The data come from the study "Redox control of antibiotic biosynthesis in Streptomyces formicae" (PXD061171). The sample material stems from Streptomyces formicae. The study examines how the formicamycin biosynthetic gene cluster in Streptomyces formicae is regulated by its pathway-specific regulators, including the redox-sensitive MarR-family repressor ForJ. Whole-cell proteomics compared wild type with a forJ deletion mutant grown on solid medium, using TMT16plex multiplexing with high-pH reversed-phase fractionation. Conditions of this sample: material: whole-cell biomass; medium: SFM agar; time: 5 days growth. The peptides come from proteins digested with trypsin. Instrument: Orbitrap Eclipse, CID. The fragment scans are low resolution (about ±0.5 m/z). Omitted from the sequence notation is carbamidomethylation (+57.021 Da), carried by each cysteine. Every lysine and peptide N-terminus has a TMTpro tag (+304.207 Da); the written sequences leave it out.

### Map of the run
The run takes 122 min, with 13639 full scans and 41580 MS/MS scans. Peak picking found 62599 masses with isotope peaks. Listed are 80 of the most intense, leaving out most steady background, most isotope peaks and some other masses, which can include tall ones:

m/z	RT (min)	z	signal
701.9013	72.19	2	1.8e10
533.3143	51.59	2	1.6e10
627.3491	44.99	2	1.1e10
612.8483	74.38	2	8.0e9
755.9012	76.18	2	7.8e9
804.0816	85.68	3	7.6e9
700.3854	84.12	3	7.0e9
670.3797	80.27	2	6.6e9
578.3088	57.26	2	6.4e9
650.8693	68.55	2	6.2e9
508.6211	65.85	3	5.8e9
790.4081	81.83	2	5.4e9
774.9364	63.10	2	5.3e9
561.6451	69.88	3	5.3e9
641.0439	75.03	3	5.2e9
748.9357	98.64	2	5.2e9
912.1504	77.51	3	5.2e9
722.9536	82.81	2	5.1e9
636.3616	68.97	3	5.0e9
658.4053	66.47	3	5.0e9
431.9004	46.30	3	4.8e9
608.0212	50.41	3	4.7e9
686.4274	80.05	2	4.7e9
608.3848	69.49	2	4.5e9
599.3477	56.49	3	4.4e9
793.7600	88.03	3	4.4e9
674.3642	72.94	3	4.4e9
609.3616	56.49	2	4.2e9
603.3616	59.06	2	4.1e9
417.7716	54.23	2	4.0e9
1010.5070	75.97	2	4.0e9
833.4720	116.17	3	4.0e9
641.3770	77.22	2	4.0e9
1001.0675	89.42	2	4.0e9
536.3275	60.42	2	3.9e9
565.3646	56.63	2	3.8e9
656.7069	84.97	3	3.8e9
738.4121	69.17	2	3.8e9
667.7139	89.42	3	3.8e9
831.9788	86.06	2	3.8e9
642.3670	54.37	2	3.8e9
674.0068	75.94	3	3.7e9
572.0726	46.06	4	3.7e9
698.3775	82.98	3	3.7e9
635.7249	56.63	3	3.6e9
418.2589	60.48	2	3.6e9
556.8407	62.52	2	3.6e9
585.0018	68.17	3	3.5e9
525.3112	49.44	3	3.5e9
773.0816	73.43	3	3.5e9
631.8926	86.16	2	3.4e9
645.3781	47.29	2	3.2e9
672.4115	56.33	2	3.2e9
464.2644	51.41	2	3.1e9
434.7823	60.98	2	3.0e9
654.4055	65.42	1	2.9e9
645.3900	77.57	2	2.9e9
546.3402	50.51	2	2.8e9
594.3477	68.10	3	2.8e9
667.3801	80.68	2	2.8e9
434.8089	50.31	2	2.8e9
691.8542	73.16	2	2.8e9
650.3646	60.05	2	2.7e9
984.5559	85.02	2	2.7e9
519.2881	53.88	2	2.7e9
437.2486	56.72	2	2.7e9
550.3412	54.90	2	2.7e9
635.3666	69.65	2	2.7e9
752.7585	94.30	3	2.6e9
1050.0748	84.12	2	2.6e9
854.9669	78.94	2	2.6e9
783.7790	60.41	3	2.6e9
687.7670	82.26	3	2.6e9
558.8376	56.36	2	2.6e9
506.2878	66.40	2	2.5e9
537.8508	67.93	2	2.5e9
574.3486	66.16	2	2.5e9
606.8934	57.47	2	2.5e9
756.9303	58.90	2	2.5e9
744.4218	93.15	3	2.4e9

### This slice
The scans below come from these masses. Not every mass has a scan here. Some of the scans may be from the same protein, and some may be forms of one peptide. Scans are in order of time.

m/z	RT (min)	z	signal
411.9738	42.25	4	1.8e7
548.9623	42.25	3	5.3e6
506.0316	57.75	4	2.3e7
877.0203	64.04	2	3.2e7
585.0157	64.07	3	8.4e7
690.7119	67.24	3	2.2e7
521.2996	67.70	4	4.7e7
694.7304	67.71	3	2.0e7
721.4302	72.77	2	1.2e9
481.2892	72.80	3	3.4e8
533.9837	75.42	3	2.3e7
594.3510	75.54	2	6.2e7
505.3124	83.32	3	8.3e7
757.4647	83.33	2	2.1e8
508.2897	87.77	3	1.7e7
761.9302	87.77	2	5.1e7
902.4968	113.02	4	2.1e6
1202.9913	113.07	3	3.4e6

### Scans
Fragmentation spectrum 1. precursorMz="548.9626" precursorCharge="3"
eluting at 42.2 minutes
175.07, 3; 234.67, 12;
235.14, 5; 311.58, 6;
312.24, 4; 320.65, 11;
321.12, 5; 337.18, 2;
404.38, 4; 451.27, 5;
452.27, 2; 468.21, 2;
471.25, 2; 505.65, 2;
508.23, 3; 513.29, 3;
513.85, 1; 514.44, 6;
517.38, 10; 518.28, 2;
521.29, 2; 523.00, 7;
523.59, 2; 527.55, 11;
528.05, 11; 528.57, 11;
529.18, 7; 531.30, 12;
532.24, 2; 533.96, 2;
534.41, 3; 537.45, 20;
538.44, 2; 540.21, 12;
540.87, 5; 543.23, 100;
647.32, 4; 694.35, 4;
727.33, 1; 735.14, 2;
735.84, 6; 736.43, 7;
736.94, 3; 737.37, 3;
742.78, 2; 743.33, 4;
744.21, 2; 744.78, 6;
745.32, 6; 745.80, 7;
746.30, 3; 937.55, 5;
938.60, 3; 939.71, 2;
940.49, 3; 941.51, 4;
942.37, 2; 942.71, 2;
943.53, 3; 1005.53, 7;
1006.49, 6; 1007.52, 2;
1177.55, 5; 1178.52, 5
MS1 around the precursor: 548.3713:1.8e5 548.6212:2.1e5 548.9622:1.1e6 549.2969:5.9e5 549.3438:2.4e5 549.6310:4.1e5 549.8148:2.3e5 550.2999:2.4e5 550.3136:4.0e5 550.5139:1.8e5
First choice: LGLSQSDGDHRR (prob. 0.85)
Source protein: Putative two-component system response regulator (KY5_4745c, A0A291QE78)
Identified fragments:
mz,ion
175.07,y(1)
234.67,y(3)^2
320.65,y(5)^2
451.27,y(3)-NH3
452.27,y(3)-NH3 isotope
543.23,prec-H2O^3
735.84,b(11)^2
1005.53,b(7)
1177.55,b(9)

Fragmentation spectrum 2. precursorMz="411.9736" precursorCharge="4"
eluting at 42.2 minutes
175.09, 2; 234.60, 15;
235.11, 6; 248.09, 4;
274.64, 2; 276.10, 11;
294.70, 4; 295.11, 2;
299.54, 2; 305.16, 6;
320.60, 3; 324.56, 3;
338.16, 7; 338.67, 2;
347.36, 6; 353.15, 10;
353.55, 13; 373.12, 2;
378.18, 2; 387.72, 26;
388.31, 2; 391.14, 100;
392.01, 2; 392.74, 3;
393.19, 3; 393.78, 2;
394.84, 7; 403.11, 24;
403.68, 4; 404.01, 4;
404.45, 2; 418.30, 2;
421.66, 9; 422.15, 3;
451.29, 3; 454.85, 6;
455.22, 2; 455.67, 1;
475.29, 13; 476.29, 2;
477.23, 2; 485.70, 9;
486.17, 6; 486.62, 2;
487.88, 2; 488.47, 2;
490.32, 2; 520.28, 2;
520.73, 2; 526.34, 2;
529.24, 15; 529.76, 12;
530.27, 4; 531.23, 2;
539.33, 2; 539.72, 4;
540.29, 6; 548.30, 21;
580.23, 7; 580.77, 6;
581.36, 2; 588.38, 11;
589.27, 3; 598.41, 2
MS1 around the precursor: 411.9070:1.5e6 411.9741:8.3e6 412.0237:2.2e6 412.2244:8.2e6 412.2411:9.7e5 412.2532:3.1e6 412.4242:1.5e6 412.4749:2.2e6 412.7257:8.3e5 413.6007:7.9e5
First choice: LGLSQSDGDHRR (prob. 0.99)
Source protein: Putative two-component system response regulator (KY5_4745c, A0A291QE78)
Identified fragments:
mz,ion
234.60,y(3)^2
353.55,y(9)^3
391.14,y(10)^3
418.30,b(1)
421.66,y(7)^2
475.29,b(2)
476.29,b(2) isotope
485.70,y(8)^2
529.24,y(9)^2
588.38,b(3)

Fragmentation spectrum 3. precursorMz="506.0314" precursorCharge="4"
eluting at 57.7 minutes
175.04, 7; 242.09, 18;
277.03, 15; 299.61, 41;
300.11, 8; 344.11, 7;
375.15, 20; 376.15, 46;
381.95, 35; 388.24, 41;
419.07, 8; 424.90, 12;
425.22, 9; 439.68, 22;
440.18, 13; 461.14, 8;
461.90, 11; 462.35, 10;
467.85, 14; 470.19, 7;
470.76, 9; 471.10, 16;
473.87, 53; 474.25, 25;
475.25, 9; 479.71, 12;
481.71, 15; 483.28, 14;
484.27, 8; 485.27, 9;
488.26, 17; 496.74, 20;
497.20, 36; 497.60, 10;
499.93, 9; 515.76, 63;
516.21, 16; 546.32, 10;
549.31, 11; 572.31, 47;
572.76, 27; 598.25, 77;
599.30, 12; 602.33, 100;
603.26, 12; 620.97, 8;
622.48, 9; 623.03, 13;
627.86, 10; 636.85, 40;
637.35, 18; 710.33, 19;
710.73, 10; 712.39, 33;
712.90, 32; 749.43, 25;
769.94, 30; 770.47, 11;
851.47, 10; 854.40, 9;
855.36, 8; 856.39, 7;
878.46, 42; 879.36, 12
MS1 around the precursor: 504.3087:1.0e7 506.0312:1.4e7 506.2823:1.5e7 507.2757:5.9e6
First choice: APEFELKDNHGR (prob. 0.99)
Source protein: Alkyl hydroperoxide reductase E (KY5_2445c, A0A291Q7J0)
Identified fragments:
mz,ion
175.04,y(1)
242.09,y(4)^2
299.61,y(5)^2
344.11,y(6)^3
376.15,b(1)
381.95,y(7)^3
473.87,y(9)^3
483.28,y(4)
496.74,b(6)^2
515.76,y(6)^2
572.31,y(7)^2
598.25,y(5)
599.30,y(5) isotope
602.33,b(3)
603.26,b(3) isotope
636.85,y(8)^2
710.33,y(9)^2
712.39,b(7)^2
749.43,b(4)
769.94,b(8)^2
878.46,b(5)
879.36,b(5) isotope

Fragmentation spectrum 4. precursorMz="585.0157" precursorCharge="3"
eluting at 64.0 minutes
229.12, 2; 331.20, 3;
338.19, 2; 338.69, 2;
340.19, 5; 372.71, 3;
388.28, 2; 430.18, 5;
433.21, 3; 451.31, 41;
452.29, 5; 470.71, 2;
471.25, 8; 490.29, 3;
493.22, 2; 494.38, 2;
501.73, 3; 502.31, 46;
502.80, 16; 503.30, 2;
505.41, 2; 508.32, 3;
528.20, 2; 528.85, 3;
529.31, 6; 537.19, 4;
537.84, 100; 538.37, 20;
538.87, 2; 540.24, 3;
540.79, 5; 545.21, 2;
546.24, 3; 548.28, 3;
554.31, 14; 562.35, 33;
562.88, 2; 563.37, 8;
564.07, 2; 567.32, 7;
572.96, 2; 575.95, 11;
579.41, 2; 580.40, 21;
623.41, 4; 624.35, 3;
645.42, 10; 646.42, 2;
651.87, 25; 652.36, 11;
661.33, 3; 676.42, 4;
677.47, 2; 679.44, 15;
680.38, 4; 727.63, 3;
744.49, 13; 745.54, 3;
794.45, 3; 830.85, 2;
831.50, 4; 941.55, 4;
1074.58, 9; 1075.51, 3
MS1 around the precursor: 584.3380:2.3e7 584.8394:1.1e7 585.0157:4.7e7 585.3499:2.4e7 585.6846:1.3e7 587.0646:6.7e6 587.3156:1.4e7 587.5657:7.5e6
First choice: QLVVSDGAVEK (prob. 0.99)
Source protein: Putative two-component system response regulator (KY5_4745c, A0A291QE78)
Identified fragments:
mz,ion
340.19,y(3)^2
451.31,y(1)
452.29,y(1) isotope
502.31,b(7)^2
537.84,b(8)^2
562.35,y(2)-H2O
580.40,y(2)
645.42,b(3)
646.42,b(3) isotope
651.87,b(10)^2 or y(10)-H2O^2
679.44,y(3)
680.38,y(3) isotope
744.49,b(4)
745.54,b(4) isotope
831.50,b(5)
1074.58,b(8)
1075.51,b(8) isotope

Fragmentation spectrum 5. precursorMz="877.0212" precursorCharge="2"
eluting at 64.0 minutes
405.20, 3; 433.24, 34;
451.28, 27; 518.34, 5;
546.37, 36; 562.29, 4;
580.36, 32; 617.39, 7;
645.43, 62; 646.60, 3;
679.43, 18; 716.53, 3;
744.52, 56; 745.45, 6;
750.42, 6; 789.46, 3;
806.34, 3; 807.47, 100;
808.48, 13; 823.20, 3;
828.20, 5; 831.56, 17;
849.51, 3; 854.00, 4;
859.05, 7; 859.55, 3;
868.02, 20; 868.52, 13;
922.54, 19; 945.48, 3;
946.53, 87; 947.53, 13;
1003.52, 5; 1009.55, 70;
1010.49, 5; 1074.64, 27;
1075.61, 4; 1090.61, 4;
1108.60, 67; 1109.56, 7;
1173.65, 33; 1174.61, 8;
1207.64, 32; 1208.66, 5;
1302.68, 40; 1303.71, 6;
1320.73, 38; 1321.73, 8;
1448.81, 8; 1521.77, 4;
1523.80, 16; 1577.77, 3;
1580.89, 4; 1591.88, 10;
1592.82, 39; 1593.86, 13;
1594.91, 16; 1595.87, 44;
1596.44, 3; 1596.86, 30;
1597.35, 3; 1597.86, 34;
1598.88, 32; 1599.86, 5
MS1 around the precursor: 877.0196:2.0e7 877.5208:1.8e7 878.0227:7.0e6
Same neutral mass as scan 4, at another charge and at about the same time. The peaks in common include scan 4's b(3), b(4), b(5), b(8), y(1), y(2) and y(3).
First choice: QLVVSDGAVEK (prob. 0.99)
Source protein: Putative two-component system response regulator (KY5_4745c, A0A291QE78)
Identified fragments:
mz,ion
405.20,a(1)
433.24,b(1)
451.28,y(1)
518.34,a(2)
546.37,b(2)
562.29,y(2)-H2O
580.36,y(2)
617.39,a(3)
645.43,b(3)
646.60,b(3) isotope
679.43,y(3)
716.53,a(4)
744.52,b(4)
745.45,b(4) isotope
750.42,y(4)
789.46,y(5)-H2O
807.47,y(5)
808.48,y(5) isotope
831.56,b(5)
868.02,prec-H2O^2
922.54,y(6)
946.53,b(6)
947.53,b(6) isotope
1003.52,b(7)
1009.55,y(7)
1010.49,y(7) isotope
1074.64,b(8)
1075.61,b(8) isotope
1090.61,y(8)-H2O
1108.60,y(8)
1109.56,y(8) isotope
1173.65,b(9)
1174.61,b(9) isotope
1207.64,y(9)
1208.66,y(9) isotope
1302.68,b(10)
1320.73,y(10)
1321.73,y(10) isotope

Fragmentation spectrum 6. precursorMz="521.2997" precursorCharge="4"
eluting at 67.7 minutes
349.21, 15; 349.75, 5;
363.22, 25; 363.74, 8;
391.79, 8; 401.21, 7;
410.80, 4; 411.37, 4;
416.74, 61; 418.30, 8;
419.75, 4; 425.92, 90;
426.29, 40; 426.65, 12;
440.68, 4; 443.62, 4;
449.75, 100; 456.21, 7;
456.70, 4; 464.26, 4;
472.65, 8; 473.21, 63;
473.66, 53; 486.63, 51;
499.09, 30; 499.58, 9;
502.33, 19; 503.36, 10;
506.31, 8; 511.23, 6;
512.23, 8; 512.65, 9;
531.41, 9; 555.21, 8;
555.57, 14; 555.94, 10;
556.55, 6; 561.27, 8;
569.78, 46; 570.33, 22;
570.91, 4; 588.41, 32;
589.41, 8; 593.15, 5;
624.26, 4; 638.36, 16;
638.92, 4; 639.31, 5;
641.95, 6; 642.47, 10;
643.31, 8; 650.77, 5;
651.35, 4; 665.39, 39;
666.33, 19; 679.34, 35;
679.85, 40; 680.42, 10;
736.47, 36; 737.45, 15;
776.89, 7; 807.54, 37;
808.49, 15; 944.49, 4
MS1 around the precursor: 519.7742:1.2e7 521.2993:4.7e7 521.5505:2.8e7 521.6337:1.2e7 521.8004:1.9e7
First choice: LLGHGEQVHAAYTLIR (prob. 0.99)
Source protein: DUF1696 domain-containing protein (KY5_4183c, A0A291QBW7)
Identified fragments:
mz,ion
363.22,b(4)^2
391.79,b(5)^2
401.21,y(3)
418.30,b(1)
425.92,b(9)^3
449.75,b(10)^3
473.66,b(11)^3
499.09,y(13)^3
502.33,y(4)
531.41,b(2)
569.78,b(8)^2
588.41,b(3)
589.41,b(3) isotope
638.36,b(9)^2
650.77,y(11)^2
665.39,y(5)
666.33,y(5) isotope
679.85,y(12)^2
736.47,y(6)
737.45,y(6) isotope
807.54,y(7)
808.49,y(7) isotope
944.49,y(8)

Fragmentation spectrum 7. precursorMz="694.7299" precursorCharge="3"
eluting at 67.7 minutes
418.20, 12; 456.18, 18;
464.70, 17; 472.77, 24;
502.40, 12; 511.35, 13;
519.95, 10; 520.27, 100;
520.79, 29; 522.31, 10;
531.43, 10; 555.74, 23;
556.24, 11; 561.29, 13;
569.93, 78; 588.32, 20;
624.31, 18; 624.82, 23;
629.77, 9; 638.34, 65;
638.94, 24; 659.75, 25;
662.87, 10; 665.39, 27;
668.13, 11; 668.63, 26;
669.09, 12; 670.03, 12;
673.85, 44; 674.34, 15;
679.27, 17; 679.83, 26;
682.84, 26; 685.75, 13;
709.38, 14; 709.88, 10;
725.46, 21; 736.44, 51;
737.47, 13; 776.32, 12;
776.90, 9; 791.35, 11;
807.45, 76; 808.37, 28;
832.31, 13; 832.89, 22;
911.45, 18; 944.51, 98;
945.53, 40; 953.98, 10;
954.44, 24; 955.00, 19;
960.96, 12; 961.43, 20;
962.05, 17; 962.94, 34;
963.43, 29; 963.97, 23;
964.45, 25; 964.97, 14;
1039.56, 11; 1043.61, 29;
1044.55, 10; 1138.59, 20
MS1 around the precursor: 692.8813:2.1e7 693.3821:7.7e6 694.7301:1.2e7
The same neutral mass as scan 6, at another charge and at about the same time. The peaks in common include scan 6's b(8)^2, b(9)^2, y(4), y(5), y(6), y(7), y(8) and y(12)^2.
First choice: LLGHGEQVHAAYTLIR (prob. 0.99)
Source protein: DUF1696 domain-containing protein (KY5_4183c, A0A291QBW7)
Identified fragments:
mz,ion
418.20,b(1)
472.77,y(8)^2
502.40,y(4)
520.27,b(7)^2
522.31,y(9)^2
531.43,b(2)
569.93,b(8)^2
588.32,b(3)
638.34,b(9)^2
665.39,y(5)
673.85,b(10)^2
679.83,y(12)^2
709.38,b(11)^2
725.46,b(4)
736.44,y(6)
737.47,y(6) isotope
776.32,y(14)^2
807.45,y(7)
808.37,y(7) isotope
911.45,b(6)
944.51,y(8)
945.53,y(8) isotope
954.44,b(15)^2
1039.56,b(7)
1043.61,y(9)
1044.55,y(9) isotope
1138.59,b(8)

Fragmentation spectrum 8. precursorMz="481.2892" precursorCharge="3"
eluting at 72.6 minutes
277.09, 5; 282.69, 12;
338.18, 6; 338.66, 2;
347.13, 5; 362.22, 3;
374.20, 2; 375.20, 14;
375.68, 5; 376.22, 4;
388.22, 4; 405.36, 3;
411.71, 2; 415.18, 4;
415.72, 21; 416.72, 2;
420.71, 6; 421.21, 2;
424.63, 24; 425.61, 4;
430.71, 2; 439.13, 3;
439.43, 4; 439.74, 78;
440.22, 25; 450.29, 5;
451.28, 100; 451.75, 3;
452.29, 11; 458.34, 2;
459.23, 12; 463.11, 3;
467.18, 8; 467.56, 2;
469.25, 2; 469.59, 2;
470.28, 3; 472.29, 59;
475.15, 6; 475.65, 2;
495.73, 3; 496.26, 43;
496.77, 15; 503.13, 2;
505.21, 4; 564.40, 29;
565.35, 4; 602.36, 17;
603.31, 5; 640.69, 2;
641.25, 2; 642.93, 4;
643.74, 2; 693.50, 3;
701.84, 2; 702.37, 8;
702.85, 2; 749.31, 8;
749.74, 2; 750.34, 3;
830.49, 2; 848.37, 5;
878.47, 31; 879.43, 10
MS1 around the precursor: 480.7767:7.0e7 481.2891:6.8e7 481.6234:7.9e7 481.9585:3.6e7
Relative to scan 3, this peptide measures about 579.25 Da lighter. Shared peaks include that scan's b(3), b(4), b(5) and b(6)^2. Moved by the same mass, divided by the ion's charge: scan 3's y(7)^2 to 282.69 (y(2)^2 here), y(9)^2 to 420.71 (y(4)^2 here).
First choice: APEFELK (prob. 0.98)
Source protein: Alkyl hydroperoxide reductase E (KY5_2445c, A0A291Q7J0)
Identified fragments:
mz,ion
282.69,y(2)^2
375.20,b(4)^2
420.71,y(4)^2
439.74,b(5)^2
451.28,y(1)
496.26,b(6)^2
564.40,y(2)
565.35,y(2) isotope
602.36,b(3)
603.31,b(3) isotope
693.50,y(3)
749.31,b(4)
878.47,b(5)
879.43,b(5) isotope

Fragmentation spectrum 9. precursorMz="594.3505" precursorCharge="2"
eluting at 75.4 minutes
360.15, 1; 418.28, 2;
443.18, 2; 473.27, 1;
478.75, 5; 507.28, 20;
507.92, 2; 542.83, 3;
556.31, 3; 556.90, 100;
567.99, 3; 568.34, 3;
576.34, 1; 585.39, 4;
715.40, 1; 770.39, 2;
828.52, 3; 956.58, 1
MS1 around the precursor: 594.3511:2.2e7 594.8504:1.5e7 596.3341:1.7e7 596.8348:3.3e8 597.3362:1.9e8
First choice: IPEAIGAGVG (prob. 0.90)
Source protein: Uncharacterized protein (KY5_5774, A0A291QGQ5)
Identified fragments:
mz,ion
418.28,b(1)
507.28,b(8)^2
585.39,prec-H2O^2
715.40,b(4)
828.52,b(5)
956.58,b(7)

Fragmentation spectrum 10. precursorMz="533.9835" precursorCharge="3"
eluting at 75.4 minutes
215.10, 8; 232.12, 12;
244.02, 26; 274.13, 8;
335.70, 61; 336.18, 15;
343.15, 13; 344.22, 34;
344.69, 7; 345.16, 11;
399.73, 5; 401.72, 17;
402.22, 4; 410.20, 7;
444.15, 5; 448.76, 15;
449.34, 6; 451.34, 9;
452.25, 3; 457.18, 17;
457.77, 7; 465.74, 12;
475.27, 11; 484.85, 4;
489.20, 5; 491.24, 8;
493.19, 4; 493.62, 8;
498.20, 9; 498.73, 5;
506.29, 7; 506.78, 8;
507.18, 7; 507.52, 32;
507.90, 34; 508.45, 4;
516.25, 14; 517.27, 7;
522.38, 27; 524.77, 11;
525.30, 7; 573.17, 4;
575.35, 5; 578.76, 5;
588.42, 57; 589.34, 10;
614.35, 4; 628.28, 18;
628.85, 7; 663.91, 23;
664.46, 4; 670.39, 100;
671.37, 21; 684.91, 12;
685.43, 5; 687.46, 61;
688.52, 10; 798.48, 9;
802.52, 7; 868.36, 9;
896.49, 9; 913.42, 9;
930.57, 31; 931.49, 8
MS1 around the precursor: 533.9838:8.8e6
First choice: GILVDQPEVLGR (prob. 0.99)
Source protein: O-methyltransferase (KY5_0301, A0A291Q0Q7)
Identified fragments:
mz,ion
215.10,y(2)-NH3
232.12,y(2)
335.70,y(6)^2
344.22,b(4)^2
399.73,y(7)^2
444.15,y(4)
457.18,y(8)^2
465.74,b(6)^2
475.27,b(2)
506.78,y(9)^2
578.76,b(8)^2
588.42,b(3)
589.34,b(3) isotope
628.28,b(9)^2
670.39,y(6)
671.37,y(6) isotope
684.91,b(10)^2
687.46,b(4)
688.52,b(4) isotope
798.48,y(7)
802.52,b(5)
913.42,y(8)
930.57,b(6)
931.49,b(6) isotope

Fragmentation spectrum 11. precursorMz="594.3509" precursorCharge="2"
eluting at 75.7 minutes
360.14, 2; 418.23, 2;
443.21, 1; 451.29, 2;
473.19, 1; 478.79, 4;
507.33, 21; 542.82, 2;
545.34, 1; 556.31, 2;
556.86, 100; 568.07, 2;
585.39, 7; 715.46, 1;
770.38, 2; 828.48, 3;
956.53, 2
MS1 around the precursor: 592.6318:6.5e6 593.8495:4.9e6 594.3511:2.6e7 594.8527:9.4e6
Same precursor as scan 9 and at about the same time. Shared peaks include scan 9's b(1), b(5), b(7) and b(8)^2.
First choice: IPEAIGAGVG (prob. 0.90)
Source protein: Uncharacterized protein (KY5_5774, A0A291QGQ5)
Identified fragments:
mz,ion
418.23,b(1)
507.33,b(8)^2
585.39,prec-H2O^2
828.48,b(5)
956.53,b(7)

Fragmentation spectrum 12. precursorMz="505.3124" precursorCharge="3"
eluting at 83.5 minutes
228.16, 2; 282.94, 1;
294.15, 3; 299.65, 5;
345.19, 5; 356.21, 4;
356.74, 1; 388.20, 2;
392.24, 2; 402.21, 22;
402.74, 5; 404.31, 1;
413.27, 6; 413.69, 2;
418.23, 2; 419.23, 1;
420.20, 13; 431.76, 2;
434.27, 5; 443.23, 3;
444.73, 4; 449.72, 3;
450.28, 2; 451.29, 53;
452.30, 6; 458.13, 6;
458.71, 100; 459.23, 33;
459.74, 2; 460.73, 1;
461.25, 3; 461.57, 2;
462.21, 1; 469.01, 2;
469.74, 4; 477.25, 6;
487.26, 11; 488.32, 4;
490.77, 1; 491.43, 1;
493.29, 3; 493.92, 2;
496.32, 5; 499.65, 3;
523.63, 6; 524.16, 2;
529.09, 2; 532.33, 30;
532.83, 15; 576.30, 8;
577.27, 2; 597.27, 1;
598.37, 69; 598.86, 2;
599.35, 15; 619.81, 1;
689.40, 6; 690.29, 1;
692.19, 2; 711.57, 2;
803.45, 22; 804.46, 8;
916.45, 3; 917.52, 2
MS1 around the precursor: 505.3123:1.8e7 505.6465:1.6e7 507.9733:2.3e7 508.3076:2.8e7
First choice: EAALNLFK (prob. 0.99)
Source protein: Sugar ABC transporter sugar-binding protein (KY5_6173, A0A291QHK6)
Identified fragments:
mz,ion
299.65,y(2)^2
345.19,b(4)^2
356.21,y(3)^2
402.21,b(5)^2
413.27,y(4)^2
449.72,b(6)-H2O^2
451.29,y(1)
452.30,y(1) isotope
458.71,b(6)^2
469.74,y(5)^2
477.25,a(2)
487.26,b(2)-H2O
488.32,b(2)-H2O isotope
532.33,b(7)^2
576.30,b(3)
577.27,b(3) isotope
598.37,y(2)
689.40,b(4)
690.29,b(4) isotope
711.57,y(3)
803.45,b(5)
804.46,b(5) isotope
916.45,b(6)
917.52,b(6) isotope

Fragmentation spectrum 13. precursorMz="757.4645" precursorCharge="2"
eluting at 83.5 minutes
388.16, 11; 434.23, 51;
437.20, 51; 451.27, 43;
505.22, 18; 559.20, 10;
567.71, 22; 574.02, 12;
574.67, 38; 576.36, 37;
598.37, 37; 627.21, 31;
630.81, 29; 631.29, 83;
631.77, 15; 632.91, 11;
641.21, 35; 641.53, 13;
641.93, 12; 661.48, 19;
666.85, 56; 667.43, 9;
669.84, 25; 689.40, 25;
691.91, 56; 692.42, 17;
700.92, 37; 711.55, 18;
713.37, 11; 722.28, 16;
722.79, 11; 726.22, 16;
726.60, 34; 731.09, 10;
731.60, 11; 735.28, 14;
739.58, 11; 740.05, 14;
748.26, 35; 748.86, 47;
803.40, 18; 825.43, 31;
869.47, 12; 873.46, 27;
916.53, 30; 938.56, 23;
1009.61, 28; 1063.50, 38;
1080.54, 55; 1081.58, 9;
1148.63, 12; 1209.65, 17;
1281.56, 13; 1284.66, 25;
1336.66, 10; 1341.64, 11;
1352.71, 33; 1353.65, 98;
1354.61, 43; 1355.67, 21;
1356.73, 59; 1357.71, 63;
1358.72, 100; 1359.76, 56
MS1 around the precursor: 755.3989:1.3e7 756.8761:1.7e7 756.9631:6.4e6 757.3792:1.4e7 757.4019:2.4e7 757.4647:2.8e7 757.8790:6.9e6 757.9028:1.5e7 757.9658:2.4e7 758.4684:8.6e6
The same neutral mass as scan 12, at another charge and at about the same time. Shared peaks include scan 12's b(3), b(4), b(5), b(6), y(1), y(2) and y(3).
First choice: EAALNLFK (prob. 0.99)
Source protein: Sugar ABC transporter sugar-binding protein (KY5_6173, A0A291QHK6)
Identified fragments:
mz,ion
434.23,b(1)
451.27,y(1)
505.22,b(2)
576.36,b(3)
598.37,y(2)
689.40,b(4)
711.55,y(3)
748.26,prec-H2O^2
803.40,b(5)
825.43,y(4)
916.53,b(6)
938.56,y(5)
1009.61,y(6)
1063.50,b(7)
1080.54,y(7)
1081.58,y(7) isotope

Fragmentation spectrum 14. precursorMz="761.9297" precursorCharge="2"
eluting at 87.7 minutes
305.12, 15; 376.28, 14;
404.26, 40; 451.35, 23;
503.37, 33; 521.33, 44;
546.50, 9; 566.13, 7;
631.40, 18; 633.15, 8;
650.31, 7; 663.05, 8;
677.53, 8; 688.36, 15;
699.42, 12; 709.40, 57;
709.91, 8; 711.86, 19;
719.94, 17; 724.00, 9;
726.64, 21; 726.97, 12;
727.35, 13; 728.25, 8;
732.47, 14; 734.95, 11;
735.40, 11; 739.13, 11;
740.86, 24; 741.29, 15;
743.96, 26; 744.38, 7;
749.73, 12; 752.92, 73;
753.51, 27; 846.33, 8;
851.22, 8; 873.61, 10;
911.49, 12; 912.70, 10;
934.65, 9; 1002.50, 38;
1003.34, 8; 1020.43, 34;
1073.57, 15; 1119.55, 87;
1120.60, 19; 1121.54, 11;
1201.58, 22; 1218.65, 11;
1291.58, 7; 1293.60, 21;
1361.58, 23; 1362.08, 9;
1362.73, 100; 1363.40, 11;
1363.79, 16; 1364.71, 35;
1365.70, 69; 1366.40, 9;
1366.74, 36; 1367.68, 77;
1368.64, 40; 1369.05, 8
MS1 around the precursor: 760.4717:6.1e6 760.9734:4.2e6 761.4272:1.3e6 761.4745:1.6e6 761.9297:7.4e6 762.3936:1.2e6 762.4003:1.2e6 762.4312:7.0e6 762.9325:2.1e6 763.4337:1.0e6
First choice: VVQELEAQFR (prob. 0.99)
Source protein: Pyruvate dehydrogenase E1 component (KY5_2168, A0A291Q6P7)
Identified fragments:
mz,ion
305.12,y(2)-NH3
376.28,a(1)
404.26,b(1)
503.37,b(2)
521.33,y(4)
631.40,b(3)
633.15,y(5)-NH3
650.31,y(5)
732.47,a(4)
752.92,prec-H2O^2
873.61,b(5)
1002.50,b(6)
1003.34,b(6) isotope
1020.43,y(8)
1073.57,b(7)
1119.55,y(9)
1120.60,y(9) isotope
1201.58,b(8)

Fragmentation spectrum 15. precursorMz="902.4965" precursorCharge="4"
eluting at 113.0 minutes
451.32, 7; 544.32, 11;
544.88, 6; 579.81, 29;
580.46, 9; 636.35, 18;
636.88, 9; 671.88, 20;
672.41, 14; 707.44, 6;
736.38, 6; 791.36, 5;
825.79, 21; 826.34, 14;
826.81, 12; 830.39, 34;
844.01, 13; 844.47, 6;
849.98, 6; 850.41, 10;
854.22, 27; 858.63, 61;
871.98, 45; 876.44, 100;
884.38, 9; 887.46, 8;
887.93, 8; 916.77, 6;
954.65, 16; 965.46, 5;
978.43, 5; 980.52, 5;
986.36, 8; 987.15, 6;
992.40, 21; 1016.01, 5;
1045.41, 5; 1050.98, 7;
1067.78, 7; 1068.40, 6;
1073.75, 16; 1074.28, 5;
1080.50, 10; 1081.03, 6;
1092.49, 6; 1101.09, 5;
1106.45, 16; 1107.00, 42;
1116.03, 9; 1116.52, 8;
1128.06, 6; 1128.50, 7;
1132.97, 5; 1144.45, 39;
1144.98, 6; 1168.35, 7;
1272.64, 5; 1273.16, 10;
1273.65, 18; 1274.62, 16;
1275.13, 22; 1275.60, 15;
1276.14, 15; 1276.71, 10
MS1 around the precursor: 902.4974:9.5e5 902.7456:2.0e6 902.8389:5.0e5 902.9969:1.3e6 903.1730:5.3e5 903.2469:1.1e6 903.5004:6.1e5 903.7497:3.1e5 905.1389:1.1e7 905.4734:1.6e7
First choice: QILVSELALAENTNEDKAEALLDEVLAS (prob. 0.60)
Source protein: RNA polymerase-binding transcription factor CarD (KY5_3734c, A0A291QAU8), if the peptide is right
Identified fragments:
mz,ion
1275.13,b(18)^2

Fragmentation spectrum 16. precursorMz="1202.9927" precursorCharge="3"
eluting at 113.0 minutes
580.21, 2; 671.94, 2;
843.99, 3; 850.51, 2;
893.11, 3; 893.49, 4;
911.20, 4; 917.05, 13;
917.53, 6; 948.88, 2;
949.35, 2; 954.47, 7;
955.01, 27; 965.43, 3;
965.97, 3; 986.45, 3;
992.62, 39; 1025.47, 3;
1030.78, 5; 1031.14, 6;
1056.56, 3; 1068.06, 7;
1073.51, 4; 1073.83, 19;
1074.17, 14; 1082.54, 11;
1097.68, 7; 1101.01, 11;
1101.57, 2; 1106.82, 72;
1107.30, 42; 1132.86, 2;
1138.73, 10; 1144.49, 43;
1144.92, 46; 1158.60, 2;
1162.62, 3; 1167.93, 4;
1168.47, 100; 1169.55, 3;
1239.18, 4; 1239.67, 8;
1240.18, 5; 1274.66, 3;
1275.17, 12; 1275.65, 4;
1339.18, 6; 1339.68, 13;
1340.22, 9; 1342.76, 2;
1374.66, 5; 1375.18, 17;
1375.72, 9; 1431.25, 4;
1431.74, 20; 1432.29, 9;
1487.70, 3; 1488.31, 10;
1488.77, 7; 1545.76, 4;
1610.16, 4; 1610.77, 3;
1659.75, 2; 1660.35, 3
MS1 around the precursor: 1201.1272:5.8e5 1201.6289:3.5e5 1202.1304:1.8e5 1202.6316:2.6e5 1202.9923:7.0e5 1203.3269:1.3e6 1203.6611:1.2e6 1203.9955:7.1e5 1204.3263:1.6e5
First choice: QILVSELALAENTNEDKAEALLDEVLAS (prob. 0.90)
Source protein: RNA polymerase-binding transcription factor CarD (KY5_3734c, A0A291QAU8)
Identified fragments:
mz,ion
1158.60,b(8)
1168.47,y(19)^2
1239.67,b(17)^2
1275.17,b(18)^2
1339.68,b(19)^2
1342.76,b(10)
1375.18,b(20)^2
1431.74,b(21)^2
1488.31,b(22)^2
1610.16,b(24)^2

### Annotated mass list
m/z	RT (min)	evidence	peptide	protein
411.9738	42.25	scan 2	LGLSQSDGDHRR	Putative two-component system response regulator (A0A291QE78)
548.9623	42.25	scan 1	LGLSQSDGDHRR	Putative two-component system response regulator (A0A291QE78)
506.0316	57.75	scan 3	APEFELKDNHGR	Alkyl hydroperoxide reductase E (A0A291Q7J0)
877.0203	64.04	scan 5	QLVVSDGAVEK	Putative two-component system response regulator (A0A291QE78)
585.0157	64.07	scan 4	QLVVSDGAVEK	Putative two-component system response regulator (A0A291QE78)
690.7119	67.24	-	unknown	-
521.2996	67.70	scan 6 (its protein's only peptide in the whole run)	LLGHGEQVHAAYTLIR	DUF1696 domain-containing protein (A0A291QBW7) (rests on one peptide)
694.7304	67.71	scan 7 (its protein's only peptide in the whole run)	LLGHGEQVHAAYTLIR	DUF1696 domain-containing protein (A0A291QBW7) (rests on one peptide)
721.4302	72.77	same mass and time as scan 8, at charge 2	APEFELK	Alkyl hydroperoxide reductase E (A0A291Q7J0)
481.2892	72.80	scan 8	APEFELK	Alkyl hydroperoxide reductase E (A0A291Q7J0)
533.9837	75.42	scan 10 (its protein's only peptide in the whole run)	GILVDQPEVLGR	O-methyltransferase (A0A291Q0Q7) (rests on one peptide)
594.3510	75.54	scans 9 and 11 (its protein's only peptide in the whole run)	IPEAIGAGVG	Uncharacterized protein (A0A291QGQ5) (rests on one peptide)
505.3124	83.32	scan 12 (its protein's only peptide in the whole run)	EAALNLFK	Sugar ABC transporter sugar-binding protein (A0A291QHK6) (rests on one peptide)
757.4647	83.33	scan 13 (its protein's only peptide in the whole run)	EAALNLFK	Sugar ABC transporter sugar-binding protein (A0A291QHK6) (rests on one peptide)
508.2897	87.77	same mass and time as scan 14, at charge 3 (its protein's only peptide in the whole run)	VVQELEAQFR	Pyruvate dehydrogenase E1 component (A0A291Q6P7) (rests on one peptide)
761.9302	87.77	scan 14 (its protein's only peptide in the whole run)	VVQELEAQFR	Pyruvate dehydrogenase E1 component (A0A291Q6P7) (rests on one peptide)
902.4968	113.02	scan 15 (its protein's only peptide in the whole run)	QILVSELALAENTNEDKAEALLDEVLAS (uncertain)	RNA polymerase-binding transcription factor CarD (A0A291QAU8), if the peptide is right (rests on one peptide)
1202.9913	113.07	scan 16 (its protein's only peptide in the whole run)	QILVSELALAENTNEDKAEALLDEVLAS	RNA polymerase-binding transcription factor CarD (A0A291QAU8) (rests on one peptide)

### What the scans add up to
- Scans 1, 2, 4 and 5: 2 peptides of Putative two-component system response regulator (KY5_4745c, A0A291QE78). These scans cover residues 179-189 and 198-209 of its 219 residues.
- Scans 3 and 8: 2 peptides of Alkyl hydroperoxide reductase E (KY5_2445c, A0A291Q7J0). These scans cover residues 12-23 of its 155 residues.